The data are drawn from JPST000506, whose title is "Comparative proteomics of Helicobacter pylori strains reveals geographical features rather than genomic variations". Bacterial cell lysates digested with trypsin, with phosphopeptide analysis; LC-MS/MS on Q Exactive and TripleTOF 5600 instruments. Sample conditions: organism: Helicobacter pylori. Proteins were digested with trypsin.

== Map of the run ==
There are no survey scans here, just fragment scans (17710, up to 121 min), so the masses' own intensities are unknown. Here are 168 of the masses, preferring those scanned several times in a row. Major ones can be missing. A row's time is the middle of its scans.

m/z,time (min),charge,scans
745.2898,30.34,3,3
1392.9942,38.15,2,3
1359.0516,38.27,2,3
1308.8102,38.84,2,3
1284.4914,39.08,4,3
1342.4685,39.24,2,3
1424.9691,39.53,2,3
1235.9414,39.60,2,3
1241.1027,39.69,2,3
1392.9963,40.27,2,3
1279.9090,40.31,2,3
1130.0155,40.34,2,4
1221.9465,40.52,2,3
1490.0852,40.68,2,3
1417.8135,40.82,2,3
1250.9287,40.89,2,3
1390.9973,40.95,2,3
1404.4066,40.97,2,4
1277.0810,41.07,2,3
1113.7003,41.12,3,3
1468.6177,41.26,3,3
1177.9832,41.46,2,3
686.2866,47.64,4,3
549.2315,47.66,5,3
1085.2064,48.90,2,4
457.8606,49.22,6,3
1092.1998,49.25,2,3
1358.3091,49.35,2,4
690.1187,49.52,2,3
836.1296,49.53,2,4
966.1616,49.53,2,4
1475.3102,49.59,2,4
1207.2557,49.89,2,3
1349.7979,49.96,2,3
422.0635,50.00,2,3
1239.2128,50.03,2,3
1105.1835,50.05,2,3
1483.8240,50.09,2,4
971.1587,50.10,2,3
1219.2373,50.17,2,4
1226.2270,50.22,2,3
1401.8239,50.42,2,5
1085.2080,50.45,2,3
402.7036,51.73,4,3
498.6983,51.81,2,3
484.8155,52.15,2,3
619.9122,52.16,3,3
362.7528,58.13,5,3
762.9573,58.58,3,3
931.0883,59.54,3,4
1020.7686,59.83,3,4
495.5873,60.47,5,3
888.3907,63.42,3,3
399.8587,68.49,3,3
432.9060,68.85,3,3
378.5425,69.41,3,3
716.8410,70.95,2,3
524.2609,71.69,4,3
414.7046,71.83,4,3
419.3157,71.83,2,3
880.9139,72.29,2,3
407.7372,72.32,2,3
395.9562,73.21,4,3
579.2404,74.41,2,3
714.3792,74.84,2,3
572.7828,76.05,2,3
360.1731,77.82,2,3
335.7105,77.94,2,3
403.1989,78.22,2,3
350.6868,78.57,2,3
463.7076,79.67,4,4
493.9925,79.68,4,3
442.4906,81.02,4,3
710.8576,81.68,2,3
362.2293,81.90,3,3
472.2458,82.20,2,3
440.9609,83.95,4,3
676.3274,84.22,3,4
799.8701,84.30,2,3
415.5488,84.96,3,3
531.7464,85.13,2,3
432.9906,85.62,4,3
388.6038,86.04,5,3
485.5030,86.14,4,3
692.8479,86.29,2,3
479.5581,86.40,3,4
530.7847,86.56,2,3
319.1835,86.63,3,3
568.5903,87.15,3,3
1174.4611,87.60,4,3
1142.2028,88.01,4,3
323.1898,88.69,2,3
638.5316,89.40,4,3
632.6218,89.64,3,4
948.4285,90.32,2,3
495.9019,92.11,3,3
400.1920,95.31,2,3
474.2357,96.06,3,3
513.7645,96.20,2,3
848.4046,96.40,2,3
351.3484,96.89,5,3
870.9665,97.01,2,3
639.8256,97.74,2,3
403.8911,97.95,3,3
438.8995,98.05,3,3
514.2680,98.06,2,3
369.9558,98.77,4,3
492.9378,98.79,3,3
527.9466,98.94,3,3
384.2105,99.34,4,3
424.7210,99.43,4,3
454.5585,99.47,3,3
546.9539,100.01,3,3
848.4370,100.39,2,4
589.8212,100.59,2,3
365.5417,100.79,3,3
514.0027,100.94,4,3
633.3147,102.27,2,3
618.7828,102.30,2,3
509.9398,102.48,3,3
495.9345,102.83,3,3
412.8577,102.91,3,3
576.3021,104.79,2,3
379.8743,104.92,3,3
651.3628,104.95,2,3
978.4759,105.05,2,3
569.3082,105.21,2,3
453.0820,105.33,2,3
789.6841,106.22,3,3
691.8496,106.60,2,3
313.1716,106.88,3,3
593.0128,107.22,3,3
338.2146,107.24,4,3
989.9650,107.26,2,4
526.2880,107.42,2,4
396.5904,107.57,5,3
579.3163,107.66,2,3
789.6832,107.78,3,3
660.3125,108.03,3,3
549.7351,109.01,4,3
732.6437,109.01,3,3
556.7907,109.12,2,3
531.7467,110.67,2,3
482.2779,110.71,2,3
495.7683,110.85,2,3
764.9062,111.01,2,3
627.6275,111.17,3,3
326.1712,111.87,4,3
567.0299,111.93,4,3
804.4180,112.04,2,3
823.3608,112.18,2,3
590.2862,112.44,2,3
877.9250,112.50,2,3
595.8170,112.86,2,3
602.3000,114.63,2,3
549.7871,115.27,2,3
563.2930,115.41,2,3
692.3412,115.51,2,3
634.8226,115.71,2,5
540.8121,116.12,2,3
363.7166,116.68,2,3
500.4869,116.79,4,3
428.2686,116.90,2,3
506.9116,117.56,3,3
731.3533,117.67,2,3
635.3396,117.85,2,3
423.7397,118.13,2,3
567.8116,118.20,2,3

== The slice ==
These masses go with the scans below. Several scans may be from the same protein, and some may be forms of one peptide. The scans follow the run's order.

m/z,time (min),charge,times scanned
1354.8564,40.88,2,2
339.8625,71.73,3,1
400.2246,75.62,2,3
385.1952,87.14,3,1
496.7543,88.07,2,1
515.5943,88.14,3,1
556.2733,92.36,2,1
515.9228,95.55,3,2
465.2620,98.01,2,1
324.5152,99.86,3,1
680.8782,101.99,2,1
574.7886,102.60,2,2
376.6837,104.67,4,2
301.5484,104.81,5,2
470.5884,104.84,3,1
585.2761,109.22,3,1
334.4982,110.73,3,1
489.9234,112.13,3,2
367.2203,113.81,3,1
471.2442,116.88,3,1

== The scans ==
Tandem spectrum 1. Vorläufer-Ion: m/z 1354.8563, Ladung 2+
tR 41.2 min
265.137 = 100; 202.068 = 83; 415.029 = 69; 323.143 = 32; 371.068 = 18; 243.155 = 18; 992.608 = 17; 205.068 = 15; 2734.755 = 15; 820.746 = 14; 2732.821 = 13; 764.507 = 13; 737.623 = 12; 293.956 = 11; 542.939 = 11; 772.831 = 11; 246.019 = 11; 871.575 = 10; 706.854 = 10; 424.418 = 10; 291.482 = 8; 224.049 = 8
Plausible peptides: unidentified

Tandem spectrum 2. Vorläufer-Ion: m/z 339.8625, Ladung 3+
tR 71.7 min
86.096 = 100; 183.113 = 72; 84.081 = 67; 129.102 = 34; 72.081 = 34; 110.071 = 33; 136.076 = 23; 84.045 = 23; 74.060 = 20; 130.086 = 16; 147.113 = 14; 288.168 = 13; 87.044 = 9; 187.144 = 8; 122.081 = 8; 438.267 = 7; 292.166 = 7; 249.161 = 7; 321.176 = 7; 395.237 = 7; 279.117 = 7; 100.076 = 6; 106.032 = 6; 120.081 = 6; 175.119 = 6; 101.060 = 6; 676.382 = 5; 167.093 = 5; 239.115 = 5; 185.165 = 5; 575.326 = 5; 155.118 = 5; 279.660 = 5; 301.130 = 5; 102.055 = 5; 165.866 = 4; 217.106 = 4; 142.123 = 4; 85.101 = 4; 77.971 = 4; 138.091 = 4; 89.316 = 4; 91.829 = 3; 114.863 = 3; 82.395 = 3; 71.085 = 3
Plausible peptides:
* EVITHYKK (85%)
Explained peaks: {"imm(V)": 72.081, "y1^2": 74.060, "imm(E-H2O)": 84.045, "imm(K-NH3)": 84.081, "imm(L/I)": 86.096, "a1": 102.055, "imm(H)": 110.071, "y1-H2O": 129.102, "y1-NH3": 130.086, "imm(Y)": 136.076, "y1": 147.113, "internal TH": 239.115, "y4-NH3^2": 279.660, "y4^2": 288.168, "internal YK": 292.166, "internal HY": 301.130, "y6^2": 395.237, "y3": 438.267, "y4": 575.326, "y5": 676.382}

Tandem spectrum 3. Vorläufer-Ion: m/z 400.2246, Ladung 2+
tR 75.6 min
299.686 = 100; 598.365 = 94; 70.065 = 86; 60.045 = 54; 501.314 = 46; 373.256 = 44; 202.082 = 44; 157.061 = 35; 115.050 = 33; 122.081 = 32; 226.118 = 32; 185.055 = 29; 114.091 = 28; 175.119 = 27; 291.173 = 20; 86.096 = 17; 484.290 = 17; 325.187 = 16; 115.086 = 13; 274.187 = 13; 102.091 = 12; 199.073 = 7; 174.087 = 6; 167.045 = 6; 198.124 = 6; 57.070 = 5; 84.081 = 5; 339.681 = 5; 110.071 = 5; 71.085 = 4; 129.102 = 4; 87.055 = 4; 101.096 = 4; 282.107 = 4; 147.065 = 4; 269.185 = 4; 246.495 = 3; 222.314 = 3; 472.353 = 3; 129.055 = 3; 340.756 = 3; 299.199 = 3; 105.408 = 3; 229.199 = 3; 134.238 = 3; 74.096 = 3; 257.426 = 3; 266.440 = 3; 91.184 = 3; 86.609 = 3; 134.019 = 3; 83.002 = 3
Plausible peptides:
* SNPQVVR (98%)
Explained peaks: {"a1": 60.045, "imm(P)": 70.065, "imm(N)": 87.055, "a2": 174.087, "y1": 175.119, "b2-NH3": 185.055, "internal PQ-CO": 198.124, "b2": 202.082, "internal PQ": 226.118, "y2": 274.187, "b3-NH3": 282.107, "y5-NH3^2": 291.173, "y5^2": 299.686, "internal PQV": 325.187, "y3": 373.256, "y4-NH3": 484.290, "y4": 501.314, "y5": 598.365}

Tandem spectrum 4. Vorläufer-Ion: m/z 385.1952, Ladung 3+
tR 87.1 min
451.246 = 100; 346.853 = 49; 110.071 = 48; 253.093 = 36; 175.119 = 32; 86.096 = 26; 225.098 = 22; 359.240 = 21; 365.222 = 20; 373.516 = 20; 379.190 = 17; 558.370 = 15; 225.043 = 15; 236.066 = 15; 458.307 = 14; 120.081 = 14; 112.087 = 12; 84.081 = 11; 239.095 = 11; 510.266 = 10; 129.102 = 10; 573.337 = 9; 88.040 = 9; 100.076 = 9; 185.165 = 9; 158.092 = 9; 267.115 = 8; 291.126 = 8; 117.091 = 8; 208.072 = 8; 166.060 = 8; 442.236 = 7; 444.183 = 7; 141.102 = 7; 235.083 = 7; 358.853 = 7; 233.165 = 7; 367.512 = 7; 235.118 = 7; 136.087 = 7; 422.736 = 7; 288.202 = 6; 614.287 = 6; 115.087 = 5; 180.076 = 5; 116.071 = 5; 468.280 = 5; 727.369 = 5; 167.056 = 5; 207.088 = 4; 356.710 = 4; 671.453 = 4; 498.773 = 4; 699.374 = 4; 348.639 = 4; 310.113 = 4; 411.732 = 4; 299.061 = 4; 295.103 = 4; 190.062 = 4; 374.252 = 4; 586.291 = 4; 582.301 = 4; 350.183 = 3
Plausible peptides:
* DHGDRDVALR (99%)
Explained peaks: {"imm(L/I)": 86.096, "a1": 88.040, "imm(H)": 110.071, "imm(R-NH3)": 112.087, "y1-NH3": 158.092, "y1": 175.119, "a2": 225.098, "b2-H2O": 235.083, "b2": 253.093, "y2": 288.202, "b5^2": 291.126, "b3": 310.113, "y9^3": 346.853, "b6^2": 348.639, "y6-NH3^2": 356.710, "y3": 359.240, "y6^2": 365.222, "p-H2O^3": 379.190, "y7^2": 422.736, "y8-H2O^2": 442.236, "internal GDRD": 444.183, "y8^2": 451.246, "y4": 458.307, "y5": 573.337}

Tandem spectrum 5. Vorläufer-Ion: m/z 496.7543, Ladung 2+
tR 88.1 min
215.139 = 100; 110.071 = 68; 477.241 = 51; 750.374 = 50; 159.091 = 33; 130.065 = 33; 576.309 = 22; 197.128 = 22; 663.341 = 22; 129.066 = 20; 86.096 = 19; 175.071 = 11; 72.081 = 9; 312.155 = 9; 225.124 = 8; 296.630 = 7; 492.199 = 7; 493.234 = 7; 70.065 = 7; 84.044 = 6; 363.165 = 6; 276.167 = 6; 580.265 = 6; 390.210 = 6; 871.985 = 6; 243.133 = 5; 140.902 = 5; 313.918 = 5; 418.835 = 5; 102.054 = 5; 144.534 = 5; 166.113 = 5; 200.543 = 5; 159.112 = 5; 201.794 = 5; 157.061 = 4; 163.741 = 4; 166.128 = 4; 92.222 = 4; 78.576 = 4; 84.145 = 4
Plausible peptides:
* EISSVSNTR (99%)
Explained peaks: {"imm(V)": 72.081, "imm(E-H2O)": 84.044, "imm(L/I)": 86.096, "a1": 102.054, "internal SS-H2O": 157.061, "internal SS": 175.071, "a2": 215.139, "b2-H2O": 225.124, "b2": 243.133, "y2": 276.167, "b3-H2O": 312.155, "y3": 390.210, "y4": 477.241, "y5": 576.309, "y6": 663.341, "y7": 750.374}

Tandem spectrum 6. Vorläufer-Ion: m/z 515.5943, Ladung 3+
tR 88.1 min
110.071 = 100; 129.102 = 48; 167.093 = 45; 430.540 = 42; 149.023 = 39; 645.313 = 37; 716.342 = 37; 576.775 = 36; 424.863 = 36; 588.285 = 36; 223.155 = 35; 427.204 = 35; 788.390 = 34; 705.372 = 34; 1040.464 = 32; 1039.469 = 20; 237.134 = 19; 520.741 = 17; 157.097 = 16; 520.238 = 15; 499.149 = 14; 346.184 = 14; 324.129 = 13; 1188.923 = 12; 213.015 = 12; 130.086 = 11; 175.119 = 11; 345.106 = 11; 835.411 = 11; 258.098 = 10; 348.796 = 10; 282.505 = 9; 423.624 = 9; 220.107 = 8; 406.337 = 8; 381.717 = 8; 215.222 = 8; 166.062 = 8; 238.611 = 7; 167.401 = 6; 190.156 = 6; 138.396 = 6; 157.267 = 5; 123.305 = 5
Plausible peptides:
* GVVHIGEHQNQNGR (99%)
Explained peaks: {"imm(H)": 110.071, "a2": 129.102, "b2": 157.097, "y1": 175.119, "internal VH": 237.134, "internal GEH": 324.129, "y3": 346.184, "y7^2": 427.204, "y11^3": 430.540, "y9^2": 520.238, "y9^2 M+1": 520.741, "y10^2": 576.775, "y5": 588.285, "y11^2": 645.313, "y6": 716.342, "y9": 1039.469}

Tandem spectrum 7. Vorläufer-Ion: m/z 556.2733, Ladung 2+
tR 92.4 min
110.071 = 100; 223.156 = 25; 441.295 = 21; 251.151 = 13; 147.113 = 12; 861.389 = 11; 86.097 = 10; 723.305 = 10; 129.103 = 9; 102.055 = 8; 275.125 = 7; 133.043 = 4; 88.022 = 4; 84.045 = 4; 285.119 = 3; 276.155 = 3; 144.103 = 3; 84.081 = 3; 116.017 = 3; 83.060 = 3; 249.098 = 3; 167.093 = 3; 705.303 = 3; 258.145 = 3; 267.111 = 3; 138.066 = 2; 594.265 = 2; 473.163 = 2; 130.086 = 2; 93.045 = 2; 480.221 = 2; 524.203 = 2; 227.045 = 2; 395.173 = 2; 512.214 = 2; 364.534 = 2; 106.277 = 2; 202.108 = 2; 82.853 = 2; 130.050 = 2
Plausible peptides:
* HINDNELEK (99%)
Explained peaks: {"imm(E-H2O)": 84.045, "imm(K-NH3)": 84.081, "imm(L/I)": 86.097, "imm(E)": 102.055, "imm(H)": 110.071, "y1-H2O": 129.103, "y1-NH3": 130.086, "y1": 147.113, "a2": 223.156, "b2": 251.151, "y2-H2O": 258.145, "y2": 276.155, "internal NDNE": 473.163, "b4": 480.221, "b5": 594.265, "b6-H2O": 705.303, "b6": 723.305, "y7": 861.389}

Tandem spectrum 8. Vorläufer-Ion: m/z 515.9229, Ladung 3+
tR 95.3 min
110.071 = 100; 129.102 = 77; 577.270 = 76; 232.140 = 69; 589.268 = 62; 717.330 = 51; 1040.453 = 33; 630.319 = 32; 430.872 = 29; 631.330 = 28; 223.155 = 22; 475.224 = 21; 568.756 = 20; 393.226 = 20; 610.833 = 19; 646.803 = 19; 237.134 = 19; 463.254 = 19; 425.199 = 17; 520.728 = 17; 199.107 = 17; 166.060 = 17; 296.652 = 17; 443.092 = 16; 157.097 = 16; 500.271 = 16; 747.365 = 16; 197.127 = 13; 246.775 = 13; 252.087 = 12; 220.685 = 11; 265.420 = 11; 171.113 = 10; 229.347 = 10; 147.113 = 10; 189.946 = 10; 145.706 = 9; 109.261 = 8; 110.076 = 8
Compared with scan 6, this peptide measures about 0.99 Da heavier. Shared peaks include scan 6's b2. Moved by the same mass, divided by the ion's charge: that scan's y5 to 589.268, y6 to 717.330, y9 to 1040.453, y9^2 to 520.728, y10^2 to 577.270.
Plausible peptides:
* GVVHIGEHQNQN[Deamidated]GR (98%)
Explained peaks: {"imm(H)": 110.071, "a2": 129.102, "b2": 157.097, "internal IG": 171.113, "y2": 232.140, "internal VH": 237.134, "b4": 393.226, "y11^3": 430.872, "y4": 475.224, "y9^2": 520.728, "y10-NH3^2": 568.756, "y10^2": 577.270, "y5": 589.268, "y6": 717.330, "y9": 1040.453}

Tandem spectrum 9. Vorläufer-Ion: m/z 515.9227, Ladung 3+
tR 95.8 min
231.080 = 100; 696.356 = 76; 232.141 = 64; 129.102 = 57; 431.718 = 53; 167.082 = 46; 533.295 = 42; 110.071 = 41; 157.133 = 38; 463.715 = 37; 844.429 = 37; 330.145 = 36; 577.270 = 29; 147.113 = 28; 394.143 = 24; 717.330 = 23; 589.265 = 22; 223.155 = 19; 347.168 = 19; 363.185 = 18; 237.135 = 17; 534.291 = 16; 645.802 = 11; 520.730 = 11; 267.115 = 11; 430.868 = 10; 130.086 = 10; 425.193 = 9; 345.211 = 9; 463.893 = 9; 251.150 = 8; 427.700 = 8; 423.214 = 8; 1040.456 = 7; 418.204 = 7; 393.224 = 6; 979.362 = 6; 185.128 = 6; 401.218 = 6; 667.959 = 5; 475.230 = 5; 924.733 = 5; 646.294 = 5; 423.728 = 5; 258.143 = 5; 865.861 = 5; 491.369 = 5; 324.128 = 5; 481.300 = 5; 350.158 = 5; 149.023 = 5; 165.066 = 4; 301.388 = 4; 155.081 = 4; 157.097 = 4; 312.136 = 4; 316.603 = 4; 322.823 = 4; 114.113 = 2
Same precursor as scan 8. The peaks in common include that scan's y2, y4, y5, y6, y9, y9^2, y10^2 and y11^3.
Plausible peptides:
* GVVHIGEHQNQN[Deamidated]GR (99%)
Explained peaks: {"imm(H)": 110.071, "a2": 129.102, "b2": 157.097, "y2": 232.141, "y3-NH3": 330.145, "y3": 347.168, "b4": 393.224, "y7^2": 427.700, "y11^3": 430.868, "y12^3": 463.893, "y4": 475.230, "y9^2": 520.730, "y10^2": 577.270, "y5": 589.265, "y11^2": 645.802, "y6": 717.330, "y9": 1040.456}

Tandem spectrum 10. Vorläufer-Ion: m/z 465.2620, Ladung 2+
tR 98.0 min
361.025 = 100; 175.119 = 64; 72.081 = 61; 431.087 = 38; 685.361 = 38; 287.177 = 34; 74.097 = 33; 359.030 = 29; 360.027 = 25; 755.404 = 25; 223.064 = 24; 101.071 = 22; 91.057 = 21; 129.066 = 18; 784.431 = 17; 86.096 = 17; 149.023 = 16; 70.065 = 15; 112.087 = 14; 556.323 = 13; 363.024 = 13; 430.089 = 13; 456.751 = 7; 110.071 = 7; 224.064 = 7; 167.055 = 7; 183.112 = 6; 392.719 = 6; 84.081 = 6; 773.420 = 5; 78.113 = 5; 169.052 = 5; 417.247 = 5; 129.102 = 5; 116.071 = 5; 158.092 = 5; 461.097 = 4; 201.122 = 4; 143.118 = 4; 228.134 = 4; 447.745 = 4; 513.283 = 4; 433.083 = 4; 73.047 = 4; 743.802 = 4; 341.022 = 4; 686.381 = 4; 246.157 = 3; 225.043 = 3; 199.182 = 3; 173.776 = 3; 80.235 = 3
Plausible peptides:
* GAVERLER (95%)
Explained peaks: {"imm(V)": 72.081, "imm(L/I)": 86.096, "a2": 101.071, "imm(R-NH3)": 112.087, "b2": 129.066, "y1-NH3": 158.092, "y1": 175.119, "b3": 228.134, "y4^2": 287.177, "y6-NH3^2": 392.719, "y3": 417.247, "p-NH3^2": 456.751, "b5": 513.283, "y4-NH3": 556.323, "y5-NH3": 685.361, "b7": 755.404, "y6-NH3": 784.431}

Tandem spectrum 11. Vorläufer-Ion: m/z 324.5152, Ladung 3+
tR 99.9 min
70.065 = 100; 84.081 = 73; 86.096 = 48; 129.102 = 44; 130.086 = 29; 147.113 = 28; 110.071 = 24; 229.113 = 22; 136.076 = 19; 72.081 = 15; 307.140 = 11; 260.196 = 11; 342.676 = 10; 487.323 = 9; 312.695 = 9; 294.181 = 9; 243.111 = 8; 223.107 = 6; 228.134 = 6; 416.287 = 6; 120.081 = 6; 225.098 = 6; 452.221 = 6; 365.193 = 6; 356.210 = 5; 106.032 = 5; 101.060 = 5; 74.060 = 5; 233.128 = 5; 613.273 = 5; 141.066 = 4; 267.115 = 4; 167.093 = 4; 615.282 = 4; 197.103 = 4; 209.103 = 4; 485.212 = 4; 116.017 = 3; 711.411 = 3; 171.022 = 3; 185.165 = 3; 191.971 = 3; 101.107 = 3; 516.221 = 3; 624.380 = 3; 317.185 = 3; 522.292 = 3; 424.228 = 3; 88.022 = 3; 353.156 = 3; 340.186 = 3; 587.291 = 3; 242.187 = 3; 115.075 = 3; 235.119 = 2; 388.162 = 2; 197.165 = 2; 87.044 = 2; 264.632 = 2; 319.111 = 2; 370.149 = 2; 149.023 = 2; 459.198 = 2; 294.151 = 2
Plausible peptides:
* PYSHAGVLK (99%)
Explained peaks: {"imm(P)": 70.065, "imm(V)": 72.081, "y1^2": 74.060, "imm(K-NH3)": 84.081, "imm(L/I)": 86.096, "imm(K)": 101.107, "imm(H)": 110.071, "y1-H2O": 129.102, "y1-NH3": 130.086, "imm(Y)": 136.076, "y1": 147.113, "internal SH-CO": 197.103, "internal HA": 209.103, "internal SH": 225.098, "internal AGV": 228.134, "a2": 233.128, "y2-H2O": 242.187, "b4^2": 243.111, "y2": 260.196, "b6^2": 307.140, "y6^2": 312.695, "internal SHAG": 353.156, "y7^2": 356.210, "internal HAGV": 365.193, "internal YSH-H2O": 370.149, "internal YSH": 388.162, "y4": 416.287, "internal YSHA": 459.198, "b4": 485.212, "y5": 487.323, "b6": 613.273, "y6": 624.380, "y7": 711.411}

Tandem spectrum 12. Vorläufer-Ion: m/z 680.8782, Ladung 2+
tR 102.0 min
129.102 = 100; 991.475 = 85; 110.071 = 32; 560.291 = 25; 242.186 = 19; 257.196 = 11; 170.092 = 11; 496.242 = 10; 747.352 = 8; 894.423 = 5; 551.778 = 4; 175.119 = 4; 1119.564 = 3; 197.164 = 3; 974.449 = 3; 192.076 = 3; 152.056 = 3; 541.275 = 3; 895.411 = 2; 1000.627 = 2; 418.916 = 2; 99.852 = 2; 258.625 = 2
Plausible peptides:
* IKKPFSYANHR (99%)
Explained peaks: {"imm(H)": 110.071, "y1": 175.119, "b2": 242.186, "internal KK": 257.196, "y8^2": 496.242, "y9-NH3^2": 551.778, "y9^2": 560.291, "y6": 747.352, "y7": 894.423, "y8-NH3": 974.449, "y8": 991.475, "y9": 1119.564}

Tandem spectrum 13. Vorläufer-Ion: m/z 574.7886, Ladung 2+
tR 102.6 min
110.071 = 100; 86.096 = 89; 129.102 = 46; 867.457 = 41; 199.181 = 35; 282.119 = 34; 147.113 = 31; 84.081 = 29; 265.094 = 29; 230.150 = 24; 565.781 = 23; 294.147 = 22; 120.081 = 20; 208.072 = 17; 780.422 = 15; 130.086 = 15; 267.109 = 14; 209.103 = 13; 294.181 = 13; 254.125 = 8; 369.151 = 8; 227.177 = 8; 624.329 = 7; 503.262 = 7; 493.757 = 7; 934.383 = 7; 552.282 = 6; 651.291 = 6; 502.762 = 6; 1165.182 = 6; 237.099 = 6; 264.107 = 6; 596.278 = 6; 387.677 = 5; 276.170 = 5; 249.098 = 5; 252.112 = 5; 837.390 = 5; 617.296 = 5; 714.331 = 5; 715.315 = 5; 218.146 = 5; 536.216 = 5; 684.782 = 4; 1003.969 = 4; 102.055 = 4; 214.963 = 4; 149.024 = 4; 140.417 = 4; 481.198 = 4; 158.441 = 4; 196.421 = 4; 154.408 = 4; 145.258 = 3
Plausible peptides:
* [Carbamidomethyl]-SHSGVASTAFK (75%)
* SH[Carbamidomethyl]SGVASTAFK (10%)
Localization is not certain.
Explained peaks (first sequence): {"imm(K-NH3)": 84.081, "imm(H)": 110.071, "imm(F)": 120.081, "y1-H2O": 129.102, "y1-NH3": 130.086, "y1": 147.113, "a2": 254.125, "b2-H2O": 264.107, "y2-H2O": 276.170, "b2": 282.119, "y2": 294.181, "b3": 369.151, "y10-H2O^2": 493.757, "y10^2": 502.762, "y10^2 M+1": 503.262, "p-H2O^2": 565.781, "b6": 596.278, "y6": 624.329, "y8": 780.422, "b9-H2O": 837.390, "y9": 867.457}

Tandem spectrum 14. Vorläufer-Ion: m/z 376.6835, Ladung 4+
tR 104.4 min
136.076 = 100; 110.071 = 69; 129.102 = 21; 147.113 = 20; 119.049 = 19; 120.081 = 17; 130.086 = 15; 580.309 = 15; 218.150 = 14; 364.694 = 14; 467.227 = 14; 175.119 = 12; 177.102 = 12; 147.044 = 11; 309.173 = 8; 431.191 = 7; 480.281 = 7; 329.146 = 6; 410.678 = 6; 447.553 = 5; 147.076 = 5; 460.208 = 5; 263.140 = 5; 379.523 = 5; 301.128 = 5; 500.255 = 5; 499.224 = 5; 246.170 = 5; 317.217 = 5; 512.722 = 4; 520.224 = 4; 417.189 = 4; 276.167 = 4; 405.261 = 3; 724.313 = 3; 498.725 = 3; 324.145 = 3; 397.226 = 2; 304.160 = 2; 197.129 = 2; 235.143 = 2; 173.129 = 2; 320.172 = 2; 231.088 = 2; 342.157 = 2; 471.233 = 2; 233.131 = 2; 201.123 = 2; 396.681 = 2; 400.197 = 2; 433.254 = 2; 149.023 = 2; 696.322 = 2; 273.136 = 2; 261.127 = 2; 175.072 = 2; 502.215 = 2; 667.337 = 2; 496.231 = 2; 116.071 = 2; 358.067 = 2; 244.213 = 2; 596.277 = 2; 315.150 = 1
Plausible peptides:
* YGFHGTSHHYVAK (99%)
Explained peaks: {"imm(H)": 110.071, "imm(F)": 120.081, "y1-H2O": 129.102, "y1-NH3": 130.086, "imm(Y)": 136.076, "y1": 147.113, "y2-NH3": 201.123, "y2": 218.150, "internal YV-CO": 235.143, "internal YV": 263.140, "internal HY-CO": 273.136, "internal HY": 301.128, "y5^2": 309.173, "y3": 317.217, "internal GFH": 342.157, "y10^3": 379.523, "internal HYV": 400.197, "y12^3": 447.553, "internal HYVA": 471.233, "y4": 480.281, "y9^2": 500.255, "b9^2": 512.722}

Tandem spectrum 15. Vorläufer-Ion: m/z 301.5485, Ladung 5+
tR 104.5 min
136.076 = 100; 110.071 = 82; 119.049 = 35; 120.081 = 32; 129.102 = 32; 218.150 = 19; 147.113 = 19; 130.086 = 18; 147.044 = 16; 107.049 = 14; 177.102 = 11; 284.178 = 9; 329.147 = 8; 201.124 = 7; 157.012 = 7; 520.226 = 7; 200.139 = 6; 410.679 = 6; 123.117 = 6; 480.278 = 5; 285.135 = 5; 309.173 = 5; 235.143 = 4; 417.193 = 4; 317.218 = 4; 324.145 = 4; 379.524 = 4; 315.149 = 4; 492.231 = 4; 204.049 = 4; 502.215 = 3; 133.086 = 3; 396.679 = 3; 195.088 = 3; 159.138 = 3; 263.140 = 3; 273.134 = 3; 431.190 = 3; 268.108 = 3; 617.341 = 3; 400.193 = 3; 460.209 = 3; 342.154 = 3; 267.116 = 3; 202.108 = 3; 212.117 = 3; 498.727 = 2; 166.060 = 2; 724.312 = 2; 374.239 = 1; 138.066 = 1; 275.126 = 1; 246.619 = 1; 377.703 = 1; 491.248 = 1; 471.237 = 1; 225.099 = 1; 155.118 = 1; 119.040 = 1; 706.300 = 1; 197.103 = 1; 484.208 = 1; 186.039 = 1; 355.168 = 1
The same neutral mass as scan 14, at another charge and at about the same time. The peaks in common include scan 14's y1, y2, y3, y4, y5^2 and y10^3.
Plausible peptides:
* YGFHGTSHHYVAK (99%)
Explained peaks: {"imm(H)": 110.071, "imm(F)": 120.081, "y1-H2O": 129.102, "y1-NH3": 130.086, "imm(Y)": 136.076, "y1": 147.113, "internal HG": 195.088, "internal SH-CO": 197.103, "y2-H2O": 200.139, "y2-NH3": 201.124, "y2": 218.150, "internal SH": 225.099, "internal YV-CO": 235.143, "internal YV": 263.140, "internal HH": 275.126, "internal FH": 285.135, "y5^2": 309.173, "y3": 317.218, "b9^3": 342.154, "y6^2": 377.703, "y10^3": 379.524, "internal HYVA": 471.237, "y4": 480.278, "y9-H2O^2": 491.248, "y5": 617.341}

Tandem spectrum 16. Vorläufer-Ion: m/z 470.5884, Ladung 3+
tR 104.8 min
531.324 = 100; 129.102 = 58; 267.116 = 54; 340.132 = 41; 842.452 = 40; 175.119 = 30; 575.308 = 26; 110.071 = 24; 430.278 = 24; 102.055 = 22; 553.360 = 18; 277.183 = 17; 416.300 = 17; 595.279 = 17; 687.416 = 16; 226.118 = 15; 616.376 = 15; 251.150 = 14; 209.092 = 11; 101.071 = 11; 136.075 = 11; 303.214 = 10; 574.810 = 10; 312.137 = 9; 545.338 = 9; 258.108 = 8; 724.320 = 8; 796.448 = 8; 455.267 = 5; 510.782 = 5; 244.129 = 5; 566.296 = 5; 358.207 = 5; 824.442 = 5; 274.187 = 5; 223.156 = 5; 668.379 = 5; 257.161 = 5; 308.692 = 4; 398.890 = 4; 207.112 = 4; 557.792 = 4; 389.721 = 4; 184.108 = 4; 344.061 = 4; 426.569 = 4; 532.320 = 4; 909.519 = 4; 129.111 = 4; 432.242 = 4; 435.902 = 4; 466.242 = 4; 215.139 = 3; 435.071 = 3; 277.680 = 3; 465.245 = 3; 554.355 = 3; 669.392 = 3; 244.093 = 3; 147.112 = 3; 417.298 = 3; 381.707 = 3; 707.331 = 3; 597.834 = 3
Plausible peptides:
* DKQEIQDHLKR (98%)
Explained peaks: {"imm(Q)": 101.071, "imm(E)": 102.055, "imm(H)": 110.071, "y1": 175.119, "b2-H2O": 226.118, "b2": 244.129, "y4^2": 277.183, "y2": 303.214, "y6-H2O^2": 389.721, "y3": 416.300, "y7^2": 455.267, "y8-H2O^2": 510.782, "y4": 553.360, "y9-H2O^2": 574.810, "y9-NH3^2": 575.308, "y5": 668.379, "y6": 796.448, "y7": 909.519}

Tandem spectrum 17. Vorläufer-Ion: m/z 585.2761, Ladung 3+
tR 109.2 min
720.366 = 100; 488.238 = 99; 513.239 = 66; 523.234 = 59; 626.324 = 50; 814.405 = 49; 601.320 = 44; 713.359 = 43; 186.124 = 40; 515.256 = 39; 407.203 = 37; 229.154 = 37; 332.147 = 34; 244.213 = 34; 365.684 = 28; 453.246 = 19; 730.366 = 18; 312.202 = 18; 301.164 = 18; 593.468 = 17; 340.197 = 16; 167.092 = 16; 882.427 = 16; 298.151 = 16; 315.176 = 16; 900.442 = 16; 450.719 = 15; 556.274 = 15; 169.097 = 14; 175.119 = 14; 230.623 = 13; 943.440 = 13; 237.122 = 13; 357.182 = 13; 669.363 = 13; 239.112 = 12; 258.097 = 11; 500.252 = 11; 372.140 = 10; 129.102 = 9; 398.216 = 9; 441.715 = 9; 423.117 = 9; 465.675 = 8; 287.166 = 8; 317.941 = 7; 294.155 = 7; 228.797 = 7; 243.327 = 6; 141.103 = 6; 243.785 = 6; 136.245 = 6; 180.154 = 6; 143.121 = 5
Plausible peptides: no peptide assigned

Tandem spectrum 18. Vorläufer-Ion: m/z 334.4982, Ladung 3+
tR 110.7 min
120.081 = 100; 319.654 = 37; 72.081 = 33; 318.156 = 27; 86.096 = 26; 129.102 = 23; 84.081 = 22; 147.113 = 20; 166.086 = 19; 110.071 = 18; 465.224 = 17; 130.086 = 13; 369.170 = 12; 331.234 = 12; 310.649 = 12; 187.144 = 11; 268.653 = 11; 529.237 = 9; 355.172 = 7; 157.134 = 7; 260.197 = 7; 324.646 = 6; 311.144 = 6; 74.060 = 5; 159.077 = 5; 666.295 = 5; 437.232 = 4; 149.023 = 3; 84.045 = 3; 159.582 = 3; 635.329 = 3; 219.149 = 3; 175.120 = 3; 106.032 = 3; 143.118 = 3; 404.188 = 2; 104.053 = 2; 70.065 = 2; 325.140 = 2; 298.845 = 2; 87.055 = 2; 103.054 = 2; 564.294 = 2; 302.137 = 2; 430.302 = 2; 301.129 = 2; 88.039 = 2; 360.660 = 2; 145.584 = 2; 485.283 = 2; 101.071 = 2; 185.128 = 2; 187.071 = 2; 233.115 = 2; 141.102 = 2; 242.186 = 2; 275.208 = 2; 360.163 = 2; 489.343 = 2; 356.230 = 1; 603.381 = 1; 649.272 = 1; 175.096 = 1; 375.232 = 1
Plausible peptides:
* ERENHAVF (90%)
Explained peaks: {"imm(V)": 72.081, "imm(E-H2O)": 84.045, "imm(N)": 87.055, "imm(H)": 110.071, "imm(F)": 120.081, "y1": 166.086, "b5-H2O^2": 324.646, "b5-NH3^2": 325.140, "b6-H2O^2": 360.163, "b6-NH3^2": 360.660, "b6^2": 369.170, "b4": 529.237, "b5-NH3": 649.272, "b5": 666.295}

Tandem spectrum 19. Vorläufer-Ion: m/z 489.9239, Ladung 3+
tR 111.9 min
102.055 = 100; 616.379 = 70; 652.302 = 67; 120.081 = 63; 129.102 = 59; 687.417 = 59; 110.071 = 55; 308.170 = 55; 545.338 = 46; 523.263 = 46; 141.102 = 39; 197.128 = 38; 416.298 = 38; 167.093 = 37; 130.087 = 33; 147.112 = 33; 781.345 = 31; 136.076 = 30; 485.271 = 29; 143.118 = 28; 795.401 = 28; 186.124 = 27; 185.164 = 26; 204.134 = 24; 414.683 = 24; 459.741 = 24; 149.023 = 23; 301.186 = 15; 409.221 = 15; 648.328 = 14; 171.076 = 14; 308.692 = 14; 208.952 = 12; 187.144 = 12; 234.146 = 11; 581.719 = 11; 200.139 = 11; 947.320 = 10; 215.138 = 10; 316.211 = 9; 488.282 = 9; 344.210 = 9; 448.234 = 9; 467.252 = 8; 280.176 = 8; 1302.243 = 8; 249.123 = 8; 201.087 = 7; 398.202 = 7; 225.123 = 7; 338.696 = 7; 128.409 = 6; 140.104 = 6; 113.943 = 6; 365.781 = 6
Plausible peptides:
* H[Carbamidomethyl]LTNEEAAEIRK (40%)
* [Carbamidomethyl]-HLTNEEAAEIRK (35%)
Localization is not certain.
Explained peaks (first sequence): {"imm(E)": 102.055, "imm(H)": 110.071, "y1-H2O": 129.102, "y1-NH3": 130.087, "y1": 147.112, "a1": 167.093, "internal LT-CO": 187.144, "internal LT-H2O": 197.128, "y3-NH3^2": 200.139, "internal EA": 201.087, "internal LT": 215.138, "a2": 280.176, "b2": 308.170, "y5^2": 308.692, "y6^2": 344.210, "b3": 409.221, "y3": 416.298, "b4": 523.263, "y4": 545.338, "y5": 616.379, "b5": 652.302, "y6": 687.417, "b6": 781.345}

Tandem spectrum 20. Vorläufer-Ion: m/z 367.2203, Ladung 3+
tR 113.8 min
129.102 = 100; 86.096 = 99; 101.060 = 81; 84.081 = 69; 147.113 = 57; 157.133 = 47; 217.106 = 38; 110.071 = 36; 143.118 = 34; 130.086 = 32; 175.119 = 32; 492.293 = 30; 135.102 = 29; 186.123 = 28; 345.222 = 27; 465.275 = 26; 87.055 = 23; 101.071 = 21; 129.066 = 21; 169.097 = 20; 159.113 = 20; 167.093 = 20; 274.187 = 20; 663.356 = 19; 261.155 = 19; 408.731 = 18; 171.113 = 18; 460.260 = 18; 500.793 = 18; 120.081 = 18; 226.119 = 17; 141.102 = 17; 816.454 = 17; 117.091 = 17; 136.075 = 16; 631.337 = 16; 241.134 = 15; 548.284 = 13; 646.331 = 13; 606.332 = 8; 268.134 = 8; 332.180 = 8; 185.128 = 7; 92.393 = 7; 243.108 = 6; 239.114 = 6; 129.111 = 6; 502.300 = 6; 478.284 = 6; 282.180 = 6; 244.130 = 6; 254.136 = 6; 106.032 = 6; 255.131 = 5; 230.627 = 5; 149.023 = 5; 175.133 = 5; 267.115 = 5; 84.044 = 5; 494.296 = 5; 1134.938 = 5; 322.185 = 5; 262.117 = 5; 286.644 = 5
Plausible peptides:
* VALK[Carbamidomethyl]EQLNK (75%)
Explained peaks: {"imm(E-H2O)": 84.044, "imm(K-NH3)": 84.081, "imm(L/I)": 86.096, "imm(N)": 87.055, "imm(Q)": 101.071, "y1-H2O": 129.102, "y1-NH3": 130.086, "a2": 143.118, "y1": 147.113, "b2": 171.113, "y2-NH3": 244.130, "y2": 261.155, "y6^2": 408.731, "y7^2": 465.275, "y8^2": 500.793, "y4": 502.300, "y5": 631.337, "y6": 816.454}

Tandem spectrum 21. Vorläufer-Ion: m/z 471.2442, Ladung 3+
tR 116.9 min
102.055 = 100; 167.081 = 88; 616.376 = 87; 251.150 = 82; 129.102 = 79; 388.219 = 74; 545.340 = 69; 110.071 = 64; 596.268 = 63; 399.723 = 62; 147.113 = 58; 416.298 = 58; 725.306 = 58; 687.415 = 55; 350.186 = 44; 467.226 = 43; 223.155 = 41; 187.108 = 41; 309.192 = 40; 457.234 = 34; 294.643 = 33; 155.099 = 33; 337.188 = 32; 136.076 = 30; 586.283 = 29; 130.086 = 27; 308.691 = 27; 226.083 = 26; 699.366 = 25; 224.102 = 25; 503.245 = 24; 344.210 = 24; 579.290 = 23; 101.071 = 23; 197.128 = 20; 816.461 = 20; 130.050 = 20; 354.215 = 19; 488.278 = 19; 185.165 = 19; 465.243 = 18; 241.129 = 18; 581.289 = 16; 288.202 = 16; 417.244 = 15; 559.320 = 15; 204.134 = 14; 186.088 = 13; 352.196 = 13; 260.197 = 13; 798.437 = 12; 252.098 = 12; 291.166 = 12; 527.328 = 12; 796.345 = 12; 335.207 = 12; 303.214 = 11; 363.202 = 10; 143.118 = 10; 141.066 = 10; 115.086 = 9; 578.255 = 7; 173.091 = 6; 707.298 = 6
Plausible peptides:
* HLTN[Deamidated]EEAAEIRK (99%)
Explained peaks: {"imm(E)": 102.055, "imm(H)": 110.071, "y1-H2O": 129.102, "y1-NH3": 130.086, "y1": 147.113, "a2": 223.155, "b2": 251.150, "y2": 303.214, "y5^2": 308.691, "y6-H2O^2": 335.207, "y6^2": 344.210, "b3": 352.196, "y7-H2O^2": 399.723, "y3": 416.298, "p-H2O^3": 465.243, "b4": 467.226, "y4-H2O": 527.328, "y4": 545.340, "b5-H2O": 578.255, "y10^2": 581.289, "b5": 596.268, "y5": 616.376, "y6": 687.415, "b6-H2O": 707.298, "b6": 725.306, "b7": 796.345, "y7-H2O": 798.437, "y7": 816.461}

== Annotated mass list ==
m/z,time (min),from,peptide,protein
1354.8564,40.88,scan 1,unassigned,-
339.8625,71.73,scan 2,EVITHYKK,serS
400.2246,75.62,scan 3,SNPQVVR,rpsD
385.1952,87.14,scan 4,DHGDRDVALR,hisS
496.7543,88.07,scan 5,EISSVSNTR,serS
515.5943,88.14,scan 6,GVVHIGEHQNQNGR,mnmG
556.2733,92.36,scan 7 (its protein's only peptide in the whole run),HINDNELEK,Uncharacterized protein (A0A6F8EKX7) (rests on one peptide)
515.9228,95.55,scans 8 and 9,GVVHIGEHQNQN[Deamidated]GR,mnmG
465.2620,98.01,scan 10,GAVERLER,rpsD
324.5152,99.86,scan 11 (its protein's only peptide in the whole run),PYSHAGVLK,HesA/MoeB/ThiF family protein (A0A7K1P0N7) (rests on one peptide)
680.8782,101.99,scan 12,IKKPFSYANHR,a variant or close relative of hisS
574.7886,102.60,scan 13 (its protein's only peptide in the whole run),[Carbamidomethyl]-SHSGVASTAFK (site uncertain),Aspartokinase (A0AAE7APJ8) (rests on one peptide)
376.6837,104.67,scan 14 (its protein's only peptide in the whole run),YGFHGTSHHYVAK,ackA (rests on one peptide)
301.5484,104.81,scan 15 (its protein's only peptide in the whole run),YGFHGTSHHYVAK,ackA (rests on one peptide)
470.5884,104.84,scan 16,DKQEIQDHLKR,a variant or close relative of mnmG
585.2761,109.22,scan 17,unassigned,-
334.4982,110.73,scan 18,ERENHAVF,tRNA (N(6)-L-threonylcarbamoyladenosine(37)-C(2))-methylthiotransferase MtaB (A0A1Q9JB80) (or a close relative)
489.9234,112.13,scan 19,H[Carbamidomethyl]LTNEEAAEIRK (only a guess),"a variant or close relative of katA, if the peptide is right"
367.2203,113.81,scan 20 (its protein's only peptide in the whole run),VALK[Carbamidomethyl]EQLNK (uncertain),"trxA, if the peptide is right (rests on one peptide)"
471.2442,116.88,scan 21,HLTN[Deamidated]EEAAEIRK,a variant or close relative of katA

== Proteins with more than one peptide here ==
- Scans 2 and 5: 2 peptides of Serine--tRNA ligase (serS, A0ABD7CET9). These scans cover residues 34-41 and 349-357 of its 415 residues.
- Scans 3 and 10: 2 peptides of Small ribosomal subunit protein uS4 (rpsD, Q9ZJT4). These scans cover residues 6-13 and 153-159 of its 208 residues.
- Scans 4 and 12: 2 peptides of Histidine--tRNA ligase (hisS, P56455) or of its close relatives.
- Scans 6, 8, 9 and 16: 2 peptides of tRNA uridine 5-carboxymethylaminomethyl modification enzyme MnmG (mnmG, Q9ZML9) or of its close relatives.